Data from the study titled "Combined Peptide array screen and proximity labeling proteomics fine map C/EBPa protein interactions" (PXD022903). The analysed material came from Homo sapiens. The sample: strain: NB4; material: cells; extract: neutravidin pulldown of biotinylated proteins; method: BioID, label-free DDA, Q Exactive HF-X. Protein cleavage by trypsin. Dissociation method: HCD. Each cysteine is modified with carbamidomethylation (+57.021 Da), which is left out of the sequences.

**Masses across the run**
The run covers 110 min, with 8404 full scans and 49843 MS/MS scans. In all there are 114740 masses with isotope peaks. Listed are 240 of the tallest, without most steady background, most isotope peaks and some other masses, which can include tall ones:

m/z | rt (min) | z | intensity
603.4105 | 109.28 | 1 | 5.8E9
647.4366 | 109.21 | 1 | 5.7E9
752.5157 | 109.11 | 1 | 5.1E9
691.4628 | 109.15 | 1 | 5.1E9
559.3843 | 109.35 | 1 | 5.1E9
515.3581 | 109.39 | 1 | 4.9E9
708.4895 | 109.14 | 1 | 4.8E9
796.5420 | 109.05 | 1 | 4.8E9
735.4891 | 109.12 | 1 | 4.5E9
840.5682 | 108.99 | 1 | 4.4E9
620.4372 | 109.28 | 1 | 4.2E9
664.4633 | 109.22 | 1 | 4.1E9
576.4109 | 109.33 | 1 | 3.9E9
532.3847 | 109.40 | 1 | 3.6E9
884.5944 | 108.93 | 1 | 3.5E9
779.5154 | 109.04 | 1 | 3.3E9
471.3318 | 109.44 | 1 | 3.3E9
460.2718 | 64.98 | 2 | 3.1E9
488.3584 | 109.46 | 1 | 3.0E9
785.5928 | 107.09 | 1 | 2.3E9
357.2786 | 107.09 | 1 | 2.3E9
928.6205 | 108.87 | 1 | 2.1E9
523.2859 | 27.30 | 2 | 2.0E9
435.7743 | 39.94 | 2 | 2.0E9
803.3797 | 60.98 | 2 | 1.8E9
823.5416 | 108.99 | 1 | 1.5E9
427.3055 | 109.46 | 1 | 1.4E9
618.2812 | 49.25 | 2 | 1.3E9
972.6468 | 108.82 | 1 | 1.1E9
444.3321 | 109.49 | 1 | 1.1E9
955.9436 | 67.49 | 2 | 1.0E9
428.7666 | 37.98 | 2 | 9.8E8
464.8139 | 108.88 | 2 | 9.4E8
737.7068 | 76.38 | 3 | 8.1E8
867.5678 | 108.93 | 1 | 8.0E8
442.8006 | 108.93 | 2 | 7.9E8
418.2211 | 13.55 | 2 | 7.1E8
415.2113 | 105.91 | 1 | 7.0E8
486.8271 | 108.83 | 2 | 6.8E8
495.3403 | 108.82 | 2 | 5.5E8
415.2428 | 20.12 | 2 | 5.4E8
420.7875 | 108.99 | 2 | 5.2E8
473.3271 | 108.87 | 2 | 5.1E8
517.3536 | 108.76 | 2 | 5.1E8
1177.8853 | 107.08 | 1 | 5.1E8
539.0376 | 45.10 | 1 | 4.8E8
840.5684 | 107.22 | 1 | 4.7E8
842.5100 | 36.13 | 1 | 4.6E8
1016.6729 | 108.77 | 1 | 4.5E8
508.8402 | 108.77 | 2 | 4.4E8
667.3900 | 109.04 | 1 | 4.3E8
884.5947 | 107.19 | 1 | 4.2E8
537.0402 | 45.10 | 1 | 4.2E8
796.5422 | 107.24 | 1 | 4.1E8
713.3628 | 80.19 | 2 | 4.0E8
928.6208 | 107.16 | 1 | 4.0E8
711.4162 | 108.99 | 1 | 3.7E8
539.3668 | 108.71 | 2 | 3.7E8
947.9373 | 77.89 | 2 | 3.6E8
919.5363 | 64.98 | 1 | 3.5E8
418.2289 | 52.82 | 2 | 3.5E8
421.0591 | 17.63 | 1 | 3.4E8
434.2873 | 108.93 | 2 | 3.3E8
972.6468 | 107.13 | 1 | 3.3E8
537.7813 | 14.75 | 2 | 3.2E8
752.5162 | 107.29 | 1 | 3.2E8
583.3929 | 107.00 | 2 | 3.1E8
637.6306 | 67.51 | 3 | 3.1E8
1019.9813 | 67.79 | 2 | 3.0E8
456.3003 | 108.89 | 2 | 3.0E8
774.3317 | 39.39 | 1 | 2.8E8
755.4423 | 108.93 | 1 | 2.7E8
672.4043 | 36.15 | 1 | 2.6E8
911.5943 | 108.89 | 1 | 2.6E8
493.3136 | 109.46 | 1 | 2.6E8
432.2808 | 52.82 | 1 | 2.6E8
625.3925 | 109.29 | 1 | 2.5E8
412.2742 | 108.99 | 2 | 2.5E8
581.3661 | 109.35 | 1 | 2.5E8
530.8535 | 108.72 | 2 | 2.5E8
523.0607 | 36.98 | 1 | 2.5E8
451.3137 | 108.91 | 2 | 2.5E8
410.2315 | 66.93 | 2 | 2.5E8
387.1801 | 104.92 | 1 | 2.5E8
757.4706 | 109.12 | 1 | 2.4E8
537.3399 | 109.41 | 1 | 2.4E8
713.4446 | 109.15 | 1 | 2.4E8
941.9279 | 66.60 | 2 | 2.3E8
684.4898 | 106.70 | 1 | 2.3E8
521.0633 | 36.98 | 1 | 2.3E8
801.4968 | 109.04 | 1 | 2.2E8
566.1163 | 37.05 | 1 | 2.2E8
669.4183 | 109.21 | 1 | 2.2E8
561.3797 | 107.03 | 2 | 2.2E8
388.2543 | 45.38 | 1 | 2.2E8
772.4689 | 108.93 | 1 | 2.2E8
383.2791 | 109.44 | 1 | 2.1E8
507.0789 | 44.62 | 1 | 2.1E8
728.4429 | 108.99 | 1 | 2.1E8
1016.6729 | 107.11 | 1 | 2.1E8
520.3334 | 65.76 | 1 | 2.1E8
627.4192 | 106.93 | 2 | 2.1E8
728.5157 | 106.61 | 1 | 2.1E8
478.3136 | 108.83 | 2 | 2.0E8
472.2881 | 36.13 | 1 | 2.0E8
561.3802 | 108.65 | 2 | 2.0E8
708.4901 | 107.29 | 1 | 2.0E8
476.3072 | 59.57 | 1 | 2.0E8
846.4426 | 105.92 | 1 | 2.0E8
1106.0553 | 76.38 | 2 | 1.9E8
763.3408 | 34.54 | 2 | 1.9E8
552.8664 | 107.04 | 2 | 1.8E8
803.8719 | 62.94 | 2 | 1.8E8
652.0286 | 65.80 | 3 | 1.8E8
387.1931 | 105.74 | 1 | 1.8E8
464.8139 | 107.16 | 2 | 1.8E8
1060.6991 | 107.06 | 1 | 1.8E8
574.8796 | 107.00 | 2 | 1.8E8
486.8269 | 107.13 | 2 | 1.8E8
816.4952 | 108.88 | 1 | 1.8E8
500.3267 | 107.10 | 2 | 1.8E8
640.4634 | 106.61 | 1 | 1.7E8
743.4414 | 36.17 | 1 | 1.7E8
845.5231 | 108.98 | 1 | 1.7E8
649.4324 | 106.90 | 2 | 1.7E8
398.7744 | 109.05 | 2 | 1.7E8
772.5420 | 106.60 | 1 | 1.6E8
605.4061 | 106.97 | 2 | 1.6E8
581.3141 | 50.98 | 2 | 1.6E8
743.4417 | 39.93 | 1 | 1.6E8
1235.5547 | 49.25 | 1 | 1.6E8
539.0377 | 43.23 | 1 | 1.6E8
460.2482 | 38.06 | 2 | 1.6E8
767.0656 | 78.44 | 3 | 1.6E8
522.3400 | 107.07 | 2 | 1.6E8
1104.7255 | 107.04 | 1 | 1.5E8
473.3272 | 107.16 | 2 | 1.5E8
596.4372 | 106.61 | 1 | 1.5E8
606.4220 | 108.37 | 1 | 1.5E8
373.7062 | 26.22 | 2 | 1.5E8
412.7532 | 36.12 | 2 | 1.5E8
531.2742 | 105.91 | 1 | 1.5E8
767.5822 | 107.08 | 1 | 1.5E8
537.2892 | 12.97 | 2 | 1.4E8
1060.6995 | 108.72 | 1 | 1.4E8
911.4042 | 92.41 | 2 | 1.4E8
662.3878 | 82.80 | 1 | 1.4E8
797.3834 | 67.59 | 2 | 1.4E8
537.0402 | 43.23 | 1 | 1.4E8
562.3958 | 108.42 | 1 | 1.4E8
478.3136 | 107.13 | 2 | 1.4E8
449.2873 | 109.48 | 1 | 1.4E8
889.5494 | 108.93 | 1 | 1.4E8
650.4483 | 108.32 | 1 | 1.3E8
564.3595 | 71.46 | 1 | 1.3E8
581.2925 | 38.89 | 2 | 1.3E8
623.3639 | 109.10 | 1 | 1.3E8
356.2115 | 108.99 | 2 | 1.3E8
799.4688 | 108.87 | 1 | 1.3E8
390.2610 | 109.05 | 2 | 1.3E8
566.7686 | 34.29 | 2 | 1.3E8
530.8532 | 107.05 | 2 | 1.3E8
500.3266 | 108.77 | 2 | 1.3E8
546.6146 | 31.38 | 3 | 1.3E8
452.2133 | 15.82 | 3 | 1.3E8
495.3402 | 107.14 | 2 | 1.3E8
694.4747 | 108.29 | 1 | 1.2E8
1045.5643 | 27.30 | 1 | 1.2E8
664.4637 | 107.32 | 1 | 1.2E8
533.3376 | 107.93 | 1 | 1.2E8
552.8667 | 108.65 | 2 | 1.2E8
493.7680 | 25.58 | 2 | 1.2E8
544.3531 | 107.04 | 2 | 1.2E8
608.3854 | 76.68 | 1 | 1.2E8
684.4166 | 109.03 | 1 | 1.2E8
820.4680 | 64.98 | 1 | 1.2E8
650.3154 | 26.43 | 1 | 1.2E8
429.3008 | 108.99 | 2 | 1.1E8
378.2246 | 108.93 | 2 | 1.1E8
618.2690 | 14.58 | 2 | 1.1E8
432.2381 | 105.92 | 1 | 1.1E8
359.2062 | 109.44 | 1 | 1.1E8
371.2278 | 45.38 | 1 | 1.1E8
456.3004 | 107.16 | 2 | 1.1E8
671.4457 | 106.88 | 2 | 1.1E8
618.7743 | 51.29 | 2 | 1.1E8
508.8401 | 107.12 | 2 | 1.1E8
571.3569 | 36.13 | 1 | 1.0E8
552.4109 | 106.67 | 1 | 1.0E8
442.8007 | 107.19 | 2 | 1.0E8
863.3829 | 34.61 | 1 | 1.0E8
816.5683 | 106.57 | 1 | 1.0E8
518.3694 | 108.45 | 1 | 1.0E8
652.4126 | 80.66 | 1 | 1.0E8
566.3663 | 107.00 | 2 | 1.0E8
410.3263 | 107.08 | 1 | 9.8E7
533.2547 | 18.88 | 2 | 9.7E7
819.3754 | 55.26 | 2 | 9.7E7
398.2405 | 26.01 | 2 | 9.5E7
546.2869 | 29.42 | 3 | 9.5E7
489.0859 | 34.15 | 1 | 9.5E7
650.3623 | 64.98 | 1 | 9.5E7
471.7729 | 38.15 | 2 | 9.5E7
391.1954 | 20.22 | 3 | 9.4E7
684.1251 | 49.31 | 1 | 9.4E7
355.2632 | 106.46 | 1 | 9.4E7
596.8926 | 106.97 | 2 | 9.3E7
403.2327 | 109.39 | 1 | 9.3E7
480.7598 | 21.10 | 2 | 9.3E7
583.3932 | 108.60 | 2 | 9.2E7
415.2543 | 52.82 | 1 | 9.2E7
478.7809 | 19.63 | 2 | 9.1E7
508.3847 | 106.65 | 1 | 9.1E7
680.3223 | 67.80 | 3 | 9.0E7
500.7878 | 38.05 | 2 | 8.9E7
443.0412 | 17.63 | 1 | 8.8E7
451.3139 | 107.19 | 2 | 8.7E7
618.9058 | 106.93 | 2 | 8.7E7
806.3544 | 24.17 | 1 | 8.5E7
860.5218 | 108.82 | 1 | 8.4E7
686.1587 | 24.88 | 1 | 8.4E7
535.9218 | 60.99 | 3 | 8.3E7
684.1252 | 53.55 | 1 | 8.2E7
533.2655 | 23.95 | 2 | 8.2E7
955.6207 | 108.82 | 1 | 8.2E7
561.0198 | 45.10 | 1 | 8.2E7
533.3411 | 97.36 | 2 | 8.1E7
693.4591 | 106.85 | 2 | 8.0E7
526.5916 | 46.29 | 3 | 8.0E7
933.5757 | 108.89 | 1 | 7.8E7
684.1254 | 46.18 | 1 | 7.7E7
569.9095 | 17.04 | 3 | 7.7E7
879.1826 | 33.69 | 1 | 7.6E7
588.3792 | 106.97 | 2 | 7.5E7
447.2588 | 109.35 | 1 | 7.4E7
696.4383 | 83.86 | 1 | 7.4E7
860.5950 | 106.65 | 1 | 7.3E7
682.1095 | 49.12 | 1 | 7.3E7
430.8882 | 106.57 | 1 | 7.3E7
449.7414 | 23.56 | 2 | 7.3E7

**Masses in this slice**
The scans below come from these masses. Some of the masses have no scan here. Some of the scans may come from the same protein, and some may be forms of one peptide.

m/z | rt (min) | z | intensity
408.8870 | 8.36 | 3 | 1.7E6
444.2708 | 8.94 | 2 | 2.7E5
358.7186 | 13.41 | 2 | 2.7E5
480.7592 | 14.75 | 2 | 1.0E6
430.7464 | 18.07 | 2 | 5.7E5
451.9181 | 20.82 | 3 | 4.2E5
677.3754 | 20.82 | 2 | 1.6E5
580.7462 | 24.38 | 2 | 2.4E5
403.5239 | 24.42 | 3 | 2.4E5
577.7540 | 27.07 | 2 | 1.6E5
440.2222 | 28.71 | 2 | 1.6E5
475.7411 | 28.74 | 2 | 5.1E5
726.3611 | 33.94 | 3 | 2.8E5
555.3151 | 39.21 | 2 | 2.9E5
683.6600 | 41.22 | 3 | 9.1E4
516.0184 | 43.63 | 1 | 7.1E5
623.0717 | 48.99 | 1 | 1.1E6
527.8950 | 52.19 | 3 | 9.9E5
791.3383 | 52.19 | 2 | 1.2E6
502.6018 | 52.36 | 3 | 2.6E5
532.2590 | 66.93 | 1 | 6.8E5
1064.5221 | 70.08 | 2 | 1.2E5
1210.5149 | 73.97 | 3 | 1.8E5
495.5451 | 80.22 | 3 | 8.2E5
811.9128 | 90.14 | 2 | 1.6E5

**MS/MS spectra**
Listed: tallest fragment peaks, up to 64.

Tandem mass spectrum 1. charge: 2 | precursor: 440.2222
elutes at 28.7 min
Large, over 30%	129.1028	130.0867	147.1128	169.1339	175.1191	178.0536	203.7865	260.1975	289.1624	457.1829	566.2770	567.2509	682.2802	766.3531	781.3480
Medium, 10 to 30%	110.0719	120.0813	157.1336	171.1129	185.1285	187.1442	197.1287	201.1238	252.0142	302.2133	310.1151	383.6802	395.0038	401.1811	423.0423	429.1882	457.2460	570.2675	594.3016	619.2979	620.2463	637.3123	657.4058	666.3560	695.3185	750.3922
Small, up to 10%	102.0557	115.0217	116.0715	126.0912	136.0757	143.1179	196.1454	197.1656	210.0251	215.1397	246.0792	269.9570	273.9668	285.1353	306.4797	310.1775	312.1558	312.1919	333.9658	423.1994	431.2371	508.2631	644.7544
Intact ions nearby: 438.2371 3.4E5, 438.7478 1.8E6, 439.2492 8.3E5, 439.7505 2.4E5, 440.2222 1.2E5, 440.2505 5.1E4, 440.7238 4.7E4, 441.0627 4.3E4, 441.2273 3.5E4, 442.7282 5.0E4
Candidates, best first:
- IGDHFYK, very strong
Fragment ions:
m/z 110.07: imm. H
m/z 120.08: imm. F
m/z 129.10: y1-H2O
m/z 130.09: y1-NH3
m/z 136.08: imm. Y
m/z 143.12: a2
m/z 147.11: y1
m/z 171.11: b2
m/z 310.12: int GDH
m/z 310.18: y2
m/z 383.68: y6(2+)
m/z 423.20: b4
m/z 457.18: int GDHF
m/z 457.25: y3
m/z 570.27: b5
m/z 594.30: y4
m/z 766.35: y6

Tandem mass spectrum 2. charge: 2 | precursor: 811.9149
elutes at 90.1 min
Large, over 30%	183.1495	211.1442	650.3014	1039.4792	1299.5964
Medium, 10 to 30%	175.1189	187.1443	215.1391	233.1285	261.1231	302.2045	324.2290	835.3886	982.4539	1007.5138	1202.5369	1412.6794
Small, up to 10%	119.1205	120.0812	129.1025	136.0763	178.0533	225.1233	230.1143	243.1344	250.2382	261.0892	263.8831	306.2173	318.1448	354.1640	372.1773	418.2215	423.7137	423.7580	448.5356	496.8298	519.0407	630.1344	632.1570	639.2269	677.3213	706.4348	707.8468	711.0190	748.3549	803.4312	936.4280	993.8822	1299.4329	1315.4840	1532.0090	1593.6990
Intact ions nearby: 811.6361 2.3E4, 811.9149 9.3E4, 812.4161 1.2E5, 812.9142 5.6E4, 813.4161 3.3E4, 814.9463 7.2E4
Candidates, best first:
- LPLPYGFSAMQGWR, very strong
Fragment ions:
m/z 120.08: imm. F
m/z 136.08: imm. Y
m/z 175.12: y1
m/z 183.15: a2
m/z 211.14: b2
m/z 233.13: int PY-CO
m/z 261.12: int PY
m/z 306.22: b3-H2O
m/z 318.14: int PYG
m/z 324.23: b3
m/z 418.22: y3
m/z 650.30: y11(2+)
m/z 677.32: y5
m/z 748.35: y6
m/z 835.39: y7
m/z 982.45: y8
m/z 1039.48: y9
m/z 1202.54: y10
m/z 1299.60: y11
m/z 1412.68: y12

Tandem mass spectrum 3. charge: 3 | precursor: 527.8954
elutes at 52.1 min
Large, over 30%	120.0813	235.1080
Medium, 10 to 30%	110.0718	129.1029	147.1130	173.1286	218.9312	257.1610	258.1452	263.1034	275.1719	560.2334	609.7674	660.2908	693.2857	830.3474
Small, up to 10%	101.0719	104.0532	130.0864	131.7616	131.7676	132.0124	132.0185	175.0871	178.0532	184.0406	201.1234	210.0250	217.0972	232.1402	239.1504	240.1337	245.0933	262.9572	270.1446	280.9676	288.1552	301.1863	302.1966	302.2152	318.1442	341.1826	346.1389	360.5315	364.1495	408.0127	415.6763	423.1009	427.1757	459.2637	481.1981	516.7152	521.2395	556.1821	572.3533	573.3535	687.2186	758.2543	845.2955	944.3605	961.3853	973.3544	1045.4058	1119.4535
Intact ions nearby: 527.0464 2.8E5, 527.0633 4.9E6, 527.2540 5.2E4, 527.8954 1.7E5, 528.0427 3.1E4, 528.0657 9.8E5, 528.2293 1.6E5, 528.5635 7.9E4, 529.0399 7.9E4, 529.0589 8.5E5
Candidates, best first:
- DFTVSAMHGDMDQK, very strong
Fragment ions:
m/z 101.07: imm. Q
m/z 104.05: imm. M
m/z 110.07: imm. H
m/z 120.08: imm. F
m/z 129.10: y1-H2O
m/z 130.09: y1-NH3
m/z 147.11: y1
m/z 173.13: int TV-CO
m/z 201.12: int TV
m/z 235.11: a2
m/z 245.09: b2-H2O
m/z 257.16: y2-H2O
m/z 258.15: y2-NH3
m/z 263.10: b2
m/z 270.14: int TVS-H2O
m/z 275.17: y2
m/z 288.16: int TVS
m/z 346.14: b3-H2O
m/z 364.15: b3
m/z 415.68: y7(2+)
m/z 427.18: int SAMH
m/z 481.20: y8(2+)
m/z 516.72: y9(2+)
m/z 521.24: y4
m/z 560.23: y10(2+)
m/z 609.77: y11(2+)
m/z 660.29: y12(2+)
m/z 693.29: y6
m/z 830.35: y7
m/z 944.36: y8-NH3
m/z 961.39: y8
m/z 1119.45: y10

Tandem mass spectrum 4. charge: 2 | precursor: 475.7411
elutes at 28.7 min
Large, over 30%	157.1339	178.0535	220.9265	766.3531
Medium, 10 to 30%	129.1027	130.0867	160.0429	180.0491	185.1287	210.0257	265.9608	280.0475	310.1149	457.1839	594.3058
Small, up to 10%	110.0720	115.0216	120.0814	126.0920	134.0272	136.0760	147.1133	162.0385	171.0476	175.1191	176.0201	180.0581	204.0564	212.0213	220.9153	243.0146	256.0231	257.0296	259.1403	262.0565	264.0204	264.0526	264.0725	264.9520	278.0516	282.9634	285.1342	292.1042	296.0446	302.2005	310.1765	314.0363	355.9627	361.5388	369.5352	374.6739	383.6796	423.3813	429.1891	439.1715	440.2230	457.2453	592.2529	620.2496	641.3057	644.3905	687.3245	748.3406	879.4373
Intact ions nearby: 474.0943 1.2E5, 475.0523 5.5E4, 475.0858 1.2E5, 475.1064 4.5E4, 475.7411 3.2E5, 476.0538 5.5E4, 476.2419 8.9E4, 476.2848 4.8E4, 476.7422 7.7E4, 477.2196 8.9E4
Compared with scan 1, this peptide measures about 71.04 Da heavier. Shared peaks include scan 1's y1, y2, y3, y4, y6 and y6(2+). Moved by the same mass: that scan's b5 to 641.31 (b6 here).
Candidates, best first:
- AIGDHFYK, very strong
Fragment ions:
m/z 110.07: imm. H
m/z 120.08: imm. F
m/z 129.10: y1-H2O
m/z 130.09: y1-NH3
m/z 136.08: imm. Y
m/z 147.11: y1
m/z 157.13: a2
m/z 185.13: b2
m/z 310.11: int GDH
m/z 310.18: y2
m/z 374.67: y6-H2O(2+)
m/z 383.68: y6(2+)
m/z 440.22: y7(2+)
m/z 457.18: int GDHF
m/z 457.25: y3
m/z 594.31: y4
m/z 641.31: b6
m/z 748.34: y6-H2O
m/z 766.35: y6
m/z 879.44: y7

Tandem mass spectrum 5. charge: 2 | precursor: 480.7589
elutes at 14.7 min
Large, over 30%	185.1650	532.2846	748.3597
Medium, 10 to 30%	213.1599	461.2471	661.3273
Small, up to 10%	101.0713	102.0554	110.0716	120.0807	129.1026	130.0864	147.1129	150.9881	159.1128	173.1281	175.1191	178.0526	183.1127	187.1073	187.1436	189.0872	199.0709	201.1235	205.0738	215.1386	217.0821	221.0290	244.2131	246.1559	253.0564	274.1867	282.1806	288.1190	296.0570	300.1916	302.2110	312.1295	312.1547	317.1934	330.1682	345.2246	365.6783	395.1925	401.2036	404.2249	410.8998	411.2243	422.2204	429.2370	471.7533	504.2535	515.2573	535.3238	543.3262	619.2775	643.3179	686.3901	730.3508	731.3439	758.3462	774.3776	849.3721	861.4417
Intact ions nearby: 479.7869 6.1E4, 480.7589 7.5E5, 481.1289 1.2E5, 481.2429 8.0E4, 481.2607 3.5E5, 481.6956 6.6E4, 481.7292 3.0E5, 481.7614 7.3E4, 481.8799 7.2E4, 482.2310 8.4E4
Candidates, best first:
- VLSEAGSAAR, very strong
Fragment ions:
m/z 102.06: imm. E
m/z 173.13: int LS-CO
m/z 175.12: y1
m/z 183.11: int LS-H2O
m/z 185.17: a2
m/z 189.09: int SE-CO
m/z 199.07: int SE-H2O
m/z 201.12: int LS
m/z 213.16: b2
m/z 217.08: int SE
m/z 246.16: y2
m/z 282.18: b3-H2O
m/z 288.12: int SEA
m/z 300.19: b3
m/z 312.15: int LSE-H2O
m/z 317.19: y3
m/z 330.17: int LSE
m/z 365.68: y8-H2O(2+)
m/z 401.20: int LSEA
m/z 404.22: y4
m/z 411.22: b4-H2O
m/z 422.22: y9-H2O(2+)
m/z 429.24: b4
m/z 461.25: y5
m/z 471.75: parent-H2O(2+)
m/z 515.26: y6-NH3
m/z 532.28: y6
m/z 643.32: y7-H2O
m/z 661.33: y7
m/z 730.35: y8-H2O
m/z 748.36: y8
m/z 861.44: y9

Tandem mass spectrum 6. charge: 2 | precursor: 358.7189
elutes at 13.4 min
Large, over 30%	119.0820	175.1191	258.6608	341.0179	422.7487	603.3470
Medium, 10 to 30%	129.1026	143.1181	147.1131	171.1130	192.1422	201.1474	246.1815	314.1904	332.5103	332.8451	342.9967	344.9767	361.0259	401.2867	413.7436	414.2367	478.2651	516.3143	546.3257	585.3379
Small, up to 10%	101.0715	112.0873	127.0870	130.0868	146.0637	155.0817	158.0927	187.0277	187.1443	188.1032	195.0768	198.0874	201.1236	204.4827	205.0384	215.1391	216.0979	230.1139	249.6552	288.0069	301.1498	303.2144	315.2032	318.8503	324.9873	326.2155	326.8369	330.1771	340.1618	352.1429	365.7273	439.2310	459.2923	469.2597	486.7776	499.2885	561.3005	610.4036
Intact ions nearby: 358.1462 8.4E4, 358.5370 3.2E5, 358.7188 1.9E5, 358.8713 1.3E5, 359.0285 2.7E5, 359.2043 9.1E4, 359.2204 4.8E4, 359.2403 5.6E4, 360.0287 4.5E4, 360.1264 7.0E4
Candidates, best first:
- LGSGGVVK, very strong
Fragment ions:
m/z 129.10: y1-H2O
m/z 130.09: y1-NH3
m/z 143.12: a2
m/z 147.11: y1
m/z 171.11: b2
m/z 246.18: y2
m/z 301.15: int SGGV
m/z 459.29: y5
m/z 546.33: y6
m/z 585.34: y7-H2O
m/z 603.35: y7

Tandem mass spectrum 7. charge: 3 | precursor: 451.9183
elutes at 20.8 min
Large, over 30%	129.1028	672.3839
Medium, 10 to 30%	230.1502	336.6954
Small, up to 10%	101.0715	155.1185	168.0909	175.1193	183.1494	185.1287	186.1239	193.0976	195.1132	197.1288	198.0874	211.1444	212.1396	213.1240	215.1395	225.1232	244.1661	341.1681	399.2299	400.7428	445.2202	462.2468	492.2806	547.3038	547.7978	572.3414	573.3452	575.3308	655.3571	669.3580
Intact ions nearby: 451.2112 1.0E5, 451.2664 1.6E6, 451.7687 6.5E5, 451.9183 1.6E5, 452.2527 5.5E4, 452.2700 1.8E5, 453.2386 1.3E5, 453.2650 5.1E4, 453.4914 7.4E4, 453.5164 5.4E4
Candidates, best first:
- ELQSVKPQEAPK, strong
Fragment ions:
m/z 101.07: imm. Q
m/z 129.10: y1-H2O
m/z 215.14: a2
m/z 225.12: b2-H2O
m/z 244.17: y2
m/z 399.23: y7(2+)
m/z 492.28: y9(2+)
m/z 547.30: y10-H2O(2+)
m/z 547.80: y10-NH3(2+)
m/z 669.36: y6

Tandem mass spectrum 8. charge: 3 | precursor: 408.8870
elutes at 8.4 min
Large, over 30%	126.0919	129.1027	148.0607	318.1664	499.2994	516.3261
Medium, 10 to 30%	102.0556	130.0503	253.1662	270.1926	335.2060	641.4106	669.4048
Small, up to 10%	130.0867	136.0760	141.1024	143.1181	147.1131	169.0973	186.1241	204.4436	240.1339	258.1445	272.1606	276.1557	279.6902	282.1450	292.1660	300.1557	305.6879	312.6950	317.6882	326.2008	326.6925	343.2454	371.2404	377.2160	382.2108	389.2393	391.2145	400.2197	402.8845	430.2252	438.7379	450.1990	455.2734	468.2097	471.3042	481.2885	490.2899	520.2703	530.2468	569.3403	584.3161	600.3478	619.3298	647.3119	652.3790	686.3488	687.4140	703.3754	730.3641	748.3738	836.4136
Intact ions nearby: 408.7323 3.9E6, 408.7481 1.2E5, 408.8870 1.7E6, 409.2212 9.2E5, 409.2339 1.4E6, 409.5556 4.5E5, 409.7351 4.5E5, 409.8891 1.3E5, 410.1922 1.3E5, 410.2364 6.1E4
Candidates, best first:
- GKYKEETIEK, strong
Fragment ions:
m/z 102.06: imm. E
m/z 129.10: y1-H2O
m/z 130.09: y1-NH3
m/z 136.08: imm. Y
m/z 147.11: y1
m/z 169.10: b2-NH3
m/z 186.12: b2
m/z 258.14: y2-H2O
m/z 276.16: y2
m/z 389.24: y3
m/z 402.88: parent-H2O(3+)
m/z 430.23: y7-NH3(2+)
m/z 438.74: y7(2+)
m/z 490.29: y4
m/z 520.27: y8(2+)
m/z 584.32: y9(2+)
m/z 619.33: y5
m/z 730.36: y6-H2O
m/z 748.37: y6
m/z 836.41: b7

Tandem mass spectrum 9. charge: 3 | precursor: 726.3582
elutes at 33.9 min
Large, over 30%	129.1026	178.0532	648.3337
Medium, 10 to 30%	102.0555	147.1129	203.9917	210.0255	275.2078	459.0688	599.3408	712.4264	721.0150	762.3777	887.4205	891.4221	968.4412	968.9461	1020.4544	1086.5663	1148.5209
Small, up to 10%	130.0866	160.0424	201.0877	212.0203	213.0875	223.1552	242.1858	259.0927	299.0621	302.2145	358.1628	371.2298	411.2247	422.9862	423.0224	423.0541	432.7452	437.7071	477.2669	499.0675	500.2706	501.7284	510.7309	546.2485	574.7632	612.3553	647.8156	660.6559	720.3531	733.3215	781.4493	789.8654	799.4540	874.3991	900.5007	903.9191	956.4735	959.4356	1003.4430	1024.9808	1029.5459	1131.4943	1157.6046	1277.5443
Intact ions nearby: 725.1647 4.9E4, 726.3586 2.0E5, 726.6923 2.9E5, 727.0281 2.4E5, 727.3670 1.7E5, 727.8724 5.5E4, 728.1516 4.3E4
Candidates, best first:
- KLEEVLSTEGAEENGNSDKK, very strong
Fragment ions:
m/z 102.06: imm. E
m/z 129.10: y1-H2O
m/z 130.09: y1-NH3
m/z 147.11: y1
m/z 201.09: int AE
m/z 242.19: b2
m/z 259.09: int EE
m/z 275.21: y2
m/z 358.16: int EEV
m/z 371.23: b3
m/z 477.27: y4
m/z 500.27: b4
m/z 501.73: y9-H2O(2+)
m/z 510.73: y9(2+)
m/z 546.25: y10(2+)
m/z 574.76: y11(2+)
m/z 599.34: b5
m/z 648.33: y6
m/z 712.43: b6
m/z 720.35: parent-H2O(3+)
m/z 733.32: y14(2+)
m/z 762.38: y7
m/z 781.45: b7-H2O
m/z 789.87: y15(2+)
m/z 799.45: b7
m/z 874.40: y8-NH3
m/z 891.42: y8
m/z 900.50: b8
m/z 903.92: y17(2+)
m/z 959.44: y18-H2O(2+)
m/z 968.44: y18(2+)
m/z 968.95: y18(2+) iso1
m/z 1003.44: y9-NH3
m/z 1020.45: y9
m/z 1024.98: y19(2+)
m/z 1029.55: b9
m/z 1086.57: b10
m/z 1131.49: y11-NH3
m/z 1148.52: y11
m/z 1157.60: b11
m/z 1277.54: y12

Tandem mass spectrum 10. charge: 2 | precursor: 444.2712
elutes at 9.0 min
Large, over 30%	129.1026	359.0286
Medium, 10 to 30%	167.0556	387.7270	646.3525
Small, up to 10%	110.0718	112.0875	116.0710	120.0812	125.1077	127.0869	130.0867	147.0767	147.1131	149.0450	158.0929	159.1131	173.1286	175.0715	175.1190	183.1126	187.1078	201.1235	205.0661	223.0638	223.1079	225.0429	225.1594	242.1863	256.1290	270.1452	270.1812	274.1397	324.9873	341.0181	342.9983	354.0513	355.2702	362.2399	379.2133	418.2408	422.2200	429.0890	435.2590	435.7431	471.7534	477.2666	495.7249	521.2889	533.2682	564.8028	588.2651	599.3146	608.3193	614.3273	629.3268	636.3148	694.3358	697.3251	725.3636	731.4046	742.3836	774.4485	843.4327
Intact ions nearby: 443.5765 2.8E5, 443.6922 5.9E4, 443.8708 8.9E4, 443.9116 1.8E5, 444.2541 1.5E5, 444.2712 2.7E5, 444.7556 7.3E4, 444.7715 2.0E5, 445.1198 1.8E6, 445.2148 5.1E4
Candidates, best first:
- LKLDKDR, very strong
Fragment ions:
m/z 112.09: imm. R-NH3
m/z 158.09: y1-NH3
m/z 175.12: y1
m/z 225.16: b2-NH3
m/z 242.19: b2
m/z 355.27: b3
m/z 379.21: y6-NH3(2+)
m/z 387.73: y6(2+)
m/z 418.24: y3
m/z 435.26: parent-H2O(2+)
m/z 533.27: y4
m/z 629.33: y5-NH3
m/z 646.35: y5
m/z 774.45: y6
Looks chimeric with: LSSVVTQHDSKK, charge 3, m/z 443.58; its peaks: y1 147.11, b2 201.12, y3 362.24, y4 477.27, y5 614.33, y6 742.38, y7 843.43

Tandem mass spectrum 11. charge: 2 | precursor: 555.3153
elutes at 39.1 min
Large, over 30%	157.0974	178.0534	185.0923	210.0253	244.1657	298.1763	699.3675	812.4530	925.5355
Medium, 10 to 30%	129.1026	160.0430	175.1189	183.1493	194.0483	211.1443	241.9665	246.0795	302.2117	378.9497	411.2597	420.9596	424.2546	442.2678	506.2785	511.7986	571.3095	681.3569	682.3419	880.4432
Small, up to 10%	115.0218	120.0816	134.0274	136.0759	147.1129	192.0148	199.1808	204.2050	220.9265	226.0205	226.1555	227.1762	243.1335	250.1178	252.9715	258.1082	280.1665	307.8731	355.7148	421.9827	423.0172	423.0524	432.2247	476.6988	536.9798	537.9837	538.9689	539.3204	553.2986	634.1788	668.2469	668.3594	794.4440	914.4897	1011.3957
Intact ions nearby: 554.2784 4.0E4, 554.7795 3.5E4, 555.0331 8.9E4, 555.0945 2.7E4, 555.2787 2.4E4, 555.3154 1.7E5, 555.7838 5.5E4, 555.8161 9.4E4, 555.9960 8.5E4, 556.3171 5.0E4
Candidates, best first:
- SPLLQEPTPK, very strong
Fragment ions:
m/z 129.10: y1-H2O
m/z 147.11: y1
m/z 157.10: a2
m/z 183.15: int PL-CO
m/z 185.09: b2
m/z 199.18: int LL-CO
m/z 211.14: int PL
m/z 226.16: y2-H2O
m/z 227.18: int LL
m/z 244.17: y2
m/z 258.11: int QE
m/z 280.17: b3-H2O
m/z 298.18: b3
m/z 411.26: b4
m/z 424.25: y4-H2O
m/z 442.27: y4
m/z 511.80: y9(2+)
m/z 539.32: b5
m/z 553.30: y5-H2O
m/z 571.31: y5
m/z 668.36: b6
m/z 681.36: y6-H2O
m/z 682.34: y6-NH3
m/z 699.37: y6
m/z 794.44: y7-H2O
m/z 812.45: y7
m/z 925.54: y8

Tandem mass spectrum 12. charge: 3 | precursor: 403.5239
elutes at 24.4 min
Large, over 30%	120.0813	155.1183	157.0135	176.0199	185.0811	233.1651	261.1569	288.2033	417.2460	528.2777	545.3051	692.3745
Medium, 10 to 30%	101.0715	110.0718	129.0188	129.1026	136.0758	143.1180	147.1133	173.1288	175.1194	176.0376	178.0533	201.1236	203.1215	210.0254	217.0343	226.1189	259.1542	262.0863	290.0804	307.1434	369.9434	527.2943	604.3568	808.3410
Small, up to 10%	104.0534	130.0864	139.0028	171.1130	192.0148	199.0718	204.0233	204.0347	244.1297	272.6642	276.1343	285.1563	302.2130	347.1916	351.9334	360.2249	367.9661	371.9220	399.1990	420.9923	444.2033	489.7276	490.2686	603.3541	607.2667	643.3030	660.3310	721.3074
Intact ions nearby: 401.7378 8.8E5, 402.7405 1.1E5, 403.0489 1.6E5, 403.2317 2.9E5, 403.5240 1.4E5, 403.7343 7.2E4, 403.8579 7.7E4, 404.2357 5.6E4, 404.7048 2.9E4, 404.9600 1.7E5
Candidates, best first:
- VMGLSNYHCK, strong
Fragment ions:
m/z 104.05: imm. M
m/z 110.07: imm. H
m/z 129.10: y1-H2O
m/z 130.09: y1-NH3
m/z 136.08: imm. Y
m/z 147.11: y1
m/z 203.12: a2
m/z 307.14: y2
m/z 444.20: y3
m/z 489.73: y8(2+)
m/z 607.27: y4
m/z 721.31: y5
m/z 808.34: y6
Looks chimeric with: LFQGVNK, charge 2, m/z 403.23; its peaks: y2 261.16, y3 360.22, y4 417.25, b5 545.31, y6 692.37

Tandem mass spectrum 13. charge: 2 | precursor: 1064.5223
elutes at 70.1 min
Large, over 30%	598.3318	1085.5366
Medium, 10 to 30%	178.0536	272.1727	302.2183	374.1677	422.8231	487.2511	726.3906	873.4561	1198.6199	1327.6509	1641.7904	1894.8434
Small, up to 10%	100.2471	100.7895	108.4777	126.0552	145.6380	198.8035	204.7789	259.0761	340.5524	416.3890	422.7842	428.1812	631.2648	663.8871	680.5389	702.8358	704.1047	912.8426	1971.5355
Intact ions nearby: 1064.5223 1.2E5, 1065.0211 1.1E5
Candidates, best first:
- TGSQLGEQELPDFQPQTPR, very strong
Fragment ions:
m/z 272.17: y2
m/z 374.17: b4
m/z 487.25: b5
m/z 598.33: y5
m/z 726.39: y6
m/z 873.46: y7
m/z 1085.54: y9
m/z 1198.62: y10
m/z 1641.79: y14

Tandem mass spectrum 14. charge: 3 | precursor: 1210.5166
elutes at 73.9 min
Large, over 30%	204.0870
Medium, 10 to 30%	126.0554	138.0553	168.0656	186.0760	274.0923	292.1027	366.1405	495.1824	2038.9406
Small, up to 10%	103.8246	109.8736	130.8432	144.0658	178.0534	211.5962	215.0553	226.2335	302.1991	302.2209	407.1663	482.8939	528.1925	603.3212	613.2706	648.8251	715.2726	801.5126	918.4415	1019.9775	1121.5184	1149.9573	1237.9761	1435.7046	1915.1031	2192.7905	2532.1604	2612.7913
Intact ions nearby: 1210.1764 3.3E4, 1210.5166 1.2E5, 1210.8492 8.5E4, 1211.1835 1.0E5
Candidates, best first: not identified

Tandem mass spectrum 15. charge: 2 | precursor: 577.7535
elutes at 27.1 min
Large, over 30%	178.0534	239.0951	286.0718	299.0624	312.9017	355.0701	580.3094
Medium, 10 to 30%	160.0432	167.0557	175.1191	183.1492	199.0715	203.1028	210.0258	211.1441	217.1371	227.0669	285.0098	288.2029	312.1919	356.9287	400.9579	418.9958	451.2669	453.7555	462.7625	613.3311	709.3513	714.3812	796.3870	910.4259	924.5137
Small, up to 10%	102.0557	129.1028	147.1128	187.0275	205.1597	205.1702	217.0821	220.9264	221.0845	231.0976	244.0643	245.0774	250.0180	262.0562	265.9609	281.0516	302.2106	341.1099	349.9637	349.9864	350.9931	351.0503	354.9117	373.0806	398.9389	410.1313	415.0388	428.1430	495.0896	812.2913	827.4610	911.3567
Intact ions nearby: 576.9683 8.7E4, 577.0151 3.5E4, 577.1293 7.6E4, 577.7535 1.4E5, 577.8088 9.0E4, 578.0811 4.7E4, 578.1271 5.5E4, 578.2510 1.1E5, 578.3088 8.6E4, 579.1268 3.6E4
Candidates, best first:
- EDNSEEYIR, very strong
Fragment ions:
m/z 102.06: a1
m/z 175.12: y1
m/z 217.08: a2
m/z 227.07: b2-H2O
m/z 245.08: b2
m/z 288.20: y2
m/z 341.11: b3-H2O
m/z 428.14: b4-H2O
m/z 451.27: y3
m/z 580.31: y4
m/z 709.35: y5
m/z 796.39: y6
m/z 910.43: y7

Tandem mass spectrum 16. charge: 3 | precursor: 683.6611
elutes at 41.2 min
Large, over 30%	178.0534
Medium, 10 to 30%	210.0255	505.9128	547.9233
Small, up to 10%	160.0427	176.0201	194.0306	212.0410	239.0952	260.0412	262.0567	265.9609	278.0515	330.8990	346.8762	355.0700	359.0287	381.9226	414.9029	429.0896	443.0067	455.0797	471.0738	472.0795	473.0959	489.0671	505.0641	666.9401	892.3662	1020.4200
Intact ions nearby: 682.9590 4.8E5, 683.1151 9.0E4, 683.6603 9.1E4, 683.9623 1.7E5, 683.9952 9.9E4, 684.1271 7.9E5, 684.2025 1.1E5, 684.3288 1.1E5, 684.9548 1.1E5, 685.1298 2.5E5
Candidates, best first:
- KLEEVLSTEGAEENGNSDK, weak
Fragment ions:
m/z 892.37: y8
m/z 1020.42: y10

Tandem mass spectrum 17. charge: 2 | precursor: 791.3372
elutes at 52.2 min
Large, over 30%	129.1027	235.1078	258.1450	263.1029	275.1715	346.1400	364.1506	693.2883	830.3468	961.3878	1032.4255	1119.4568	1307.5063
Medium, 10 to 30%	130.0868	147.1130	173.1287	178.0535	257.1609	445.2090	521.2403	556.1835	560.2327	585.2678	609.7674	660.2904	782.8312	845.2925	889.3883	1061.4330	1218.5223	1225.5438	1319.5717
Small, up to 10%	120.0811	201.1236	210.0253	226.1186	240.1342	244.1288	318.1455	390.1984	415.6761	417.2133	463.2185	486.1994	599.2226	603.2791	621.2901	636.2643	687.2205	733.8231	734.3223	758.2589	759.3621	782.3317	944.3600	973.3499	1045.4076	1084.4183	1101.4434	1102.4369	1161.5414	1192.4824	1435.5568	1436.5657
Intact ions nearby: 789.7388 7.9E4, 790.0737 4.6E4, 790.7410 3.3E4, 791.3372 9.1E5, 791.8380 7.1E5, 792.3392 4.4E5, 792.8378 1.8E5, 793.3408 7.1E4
Same neutral mass as scan 3, in a different charge state and at about the same time. The peaks in common include that scan's y6, y7, y7(2+), y8, y10, y10(2+), y11(2+) and y12(2+).
Candidates, best first:
- DFTVSAMHGDMDQK, very strong
Fragment ions:
m/z 120.08: imm. F
m/z 129.10: y1-H2O
m/z 130.09: y1-NH3
m/z 147.11: y1
m/z 173.13: int TV-CO
m/z 201.12: int TV
m/z 235.11: a2
m/z 257.16: y2-H2O
m/z 258.15: y2-NH3
m/z 263.10: b2
m/z 275.17: y2
m/z 346.14: b3-H2O
m/z 364.15: b3
m/z 390.20: y3
m/z 415.68: y7(2+)
m/z 445.21: b4-H2O
m/z 463.22: b4
m/z 521.24: y4
m/z 560.23: y10(2+)
m/z 603.28: b6-H2O
m/z 609.77: y11(2+)
m/z 621.29: b6
m/z 636.26: y5
m/z 660.29: y12(2+)
m/z 693.29: y6
m/z 733.82: y13(2+)
m/z 734.32: b7-H2O
m/z 782.33: parent-H2O(2+)
m/z 782.83: parent-NH3(2+)
m/z 830.35: y7
m/z 889.39: b8
m/z 944.36: y8-NH3
m/z 961.39: y8
m/z 1032.43: y9
m/z 1061.43: b10
m/z 1101.44: y10-H2O
m/z 1102.44: y10-NH3
m/z 1119.46: y10
m/z 1192.48: b11
m/z 1218.52: y11
m/z 1307.51: b12
m/z 1319.57: y12
m/z 1435.56: b13
m/z 1436.57: b13 iso1

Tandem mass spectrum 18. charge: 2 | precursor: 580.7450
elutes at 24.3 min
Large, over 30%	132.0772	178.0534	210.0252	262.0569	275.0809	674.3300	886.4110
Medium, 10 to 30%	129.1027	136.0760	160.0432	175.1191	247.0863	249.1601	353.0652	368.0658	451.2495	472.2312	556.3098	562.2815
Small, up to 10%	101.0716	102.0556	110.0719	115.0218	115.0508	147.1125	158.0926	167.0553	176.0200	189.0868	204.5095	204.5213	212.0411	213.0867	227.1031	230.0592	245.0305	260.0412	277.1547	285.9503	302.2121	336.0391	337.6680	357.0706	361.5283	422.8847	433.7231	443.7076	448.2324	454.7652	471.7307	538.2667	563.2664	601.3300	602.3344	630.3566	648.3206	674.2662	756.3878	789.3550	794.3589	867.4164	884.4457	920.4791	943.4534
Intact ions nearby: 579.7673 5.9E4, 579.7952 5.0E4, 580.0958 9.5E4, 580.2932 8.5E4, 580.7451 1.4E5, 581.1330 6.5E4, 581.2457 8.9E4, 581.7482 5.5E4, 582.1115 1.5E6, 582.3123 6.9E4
Candidates, best first:
- NCPDPELCR, very strong
Fragment ions:
m/z 102.06: imm. E
m/z 158.09: y1-NH3
m/z 175.12: y1
m/z 247.09: a2
m/z 275.08: b2
m/z 337.67: y5(2+)
m/z 443.71: y7(2+)
m/z 448.23: y3
m/z 674.33: y5
m/z 789.36: y6
m/z 886.41: y7

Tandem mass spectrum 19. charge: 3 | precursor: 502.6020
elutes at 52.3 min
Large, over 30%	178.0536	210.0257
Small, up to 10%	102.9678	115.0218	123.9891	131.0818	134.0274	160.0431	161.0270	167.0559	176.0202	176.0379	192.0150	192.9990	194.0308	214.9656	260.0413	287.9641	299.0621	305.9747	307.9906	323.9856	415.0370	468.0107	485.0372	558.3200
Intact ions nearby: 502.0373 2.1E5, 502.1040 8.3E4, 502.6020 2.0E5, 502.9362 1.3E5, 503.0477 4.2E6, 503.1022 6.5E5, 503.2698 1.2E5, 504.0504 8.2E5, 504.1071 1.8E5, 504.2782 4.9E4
Candidates, best first:
- SATMPSDVLEVTKK, weak
Fragment ions:
m/z 131.08: a2
m/z 558.32: y10(2+)

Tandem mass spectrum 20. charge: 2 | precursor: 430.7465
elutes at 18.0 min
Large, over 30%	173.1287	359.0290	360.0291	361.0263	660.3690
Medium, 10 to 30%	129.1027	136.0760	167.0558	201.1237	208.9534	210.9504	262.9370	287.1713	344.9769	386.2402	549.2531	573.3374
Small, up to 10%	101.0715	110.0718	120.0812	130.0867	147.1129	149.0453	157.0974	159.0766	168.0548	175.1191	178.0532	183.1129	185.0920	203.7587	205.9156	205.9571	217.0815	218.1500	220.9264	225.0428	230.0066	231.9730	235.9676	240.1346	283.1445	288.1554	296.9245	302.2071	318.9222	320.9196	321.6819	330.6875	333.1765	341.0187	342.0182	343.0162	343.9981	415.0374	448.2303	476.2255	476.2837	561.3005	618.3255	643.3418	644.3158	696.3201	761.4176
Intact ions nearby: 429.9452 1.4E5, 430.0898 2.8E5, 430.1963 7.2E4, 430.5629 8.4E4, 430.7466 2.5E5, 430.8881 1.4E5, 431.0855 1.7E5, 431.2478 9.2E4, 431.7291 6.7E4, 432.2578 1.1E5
Candidates, best first:
- TVSPSTIR, very strong
Fragment ions:
m/z 173.13: a2
m/z 175.12: y1
m/z 183.11: b2-H2O
m/z 201.12: b2
m/z 287.17: y5(2+)
m/z 288.16: b3
m/z 321.68: y6-H2O(2+)
m/z 330.69: y6(2+)
m/z 476.28: y4
m/z 573.34: y5
m/z 643.34: y6-NH3
m/z 660.37: y6

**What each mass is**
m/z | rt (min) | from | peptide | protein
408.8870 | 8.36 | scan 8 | GKYKEETIEK | RPL26
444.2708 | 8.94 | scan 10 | LKLDKDR | RPL26 (or a close relative)
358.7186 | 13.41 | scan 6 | LGSGGVVK | VCPIP1
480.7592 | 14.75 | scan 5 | VLSEAGSAAR | RLF
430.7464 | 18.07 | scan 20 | TVSPSTIR | VCPIP1
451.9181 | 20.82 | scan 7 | ELQSVKPQEAPK | GPKOW
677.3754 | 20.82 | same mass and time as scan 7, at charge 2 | ELQSVKPQEAPK | GPKOW
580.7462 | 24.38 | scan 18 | NCPDPELCR | ZNF174
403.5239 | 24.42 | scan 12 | VMGLSNYHCK | VCPIP1
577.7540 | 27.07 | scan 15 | EDNSEEYIR | CSE1L
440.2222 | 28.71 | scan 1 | IGDHFYK | PPM1G
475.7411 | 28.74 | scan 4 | AIGDHFYK | PPM1G
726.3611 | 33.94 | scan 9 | KLEEVLSTEGAEENGNSDKK | PPM1G
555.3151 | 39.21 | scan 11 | SPLLQEPTPK | ZNF174
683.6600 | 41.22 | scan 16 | KLEEVLSTEGAEENGNSDK (uncertain) | PPM1G, if the peptide is right
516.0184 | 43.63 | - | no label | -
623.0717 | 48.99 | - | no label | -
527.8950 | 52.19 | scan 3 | DFTVSAMHGDMDQK | EIF4A1
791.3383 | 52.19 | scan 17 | DFTVSAMHGDMDQK | EIF4A1
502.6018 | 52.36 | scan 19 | SATMPSDVLEVTKK (uncertain) | EIF4A1, if the peptide is right
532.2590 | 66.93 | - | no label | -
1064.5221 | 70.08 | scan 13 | TGSQLGEQELPDFQPQTPR | ZNF174
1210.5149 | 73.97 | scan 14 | no label | -
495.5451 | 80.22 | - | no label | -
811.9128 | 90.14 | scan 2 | LPLPYGFSAMQGWR | PPM1G

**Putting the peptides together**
- Scans 1, 2, 4 and 9: 4 peptides of Protein phosphatase 1G (PPM1G, O15355). These scans cover residues 23-36, 399-406 and 521-540 of its 546 residues. Scan 16 may belong here too.
- Scans 6, 12 and 20: 3 peptides of Deubiquitinating protein VCPIP1 (VCPIP1, Q96JH7). These scans cover residues 119-128, 745-752 and 1006-1013 of its 1222 residues.
- Scans 8 and 10: 2 peptides of Large ribosomal subunit protein uL24 (RPL26, P61254). These scans cover residues 109-115 and 133-142 of its 145 residues. 1 of the peptides could also come from a close relative.
- Scans 11, 13 and 18: 3 peptides of Zinc finger protein 174 (ZNF174, Q15697). These scans cover residues 38-46, 149-167 and 195-204 of its 407 residues.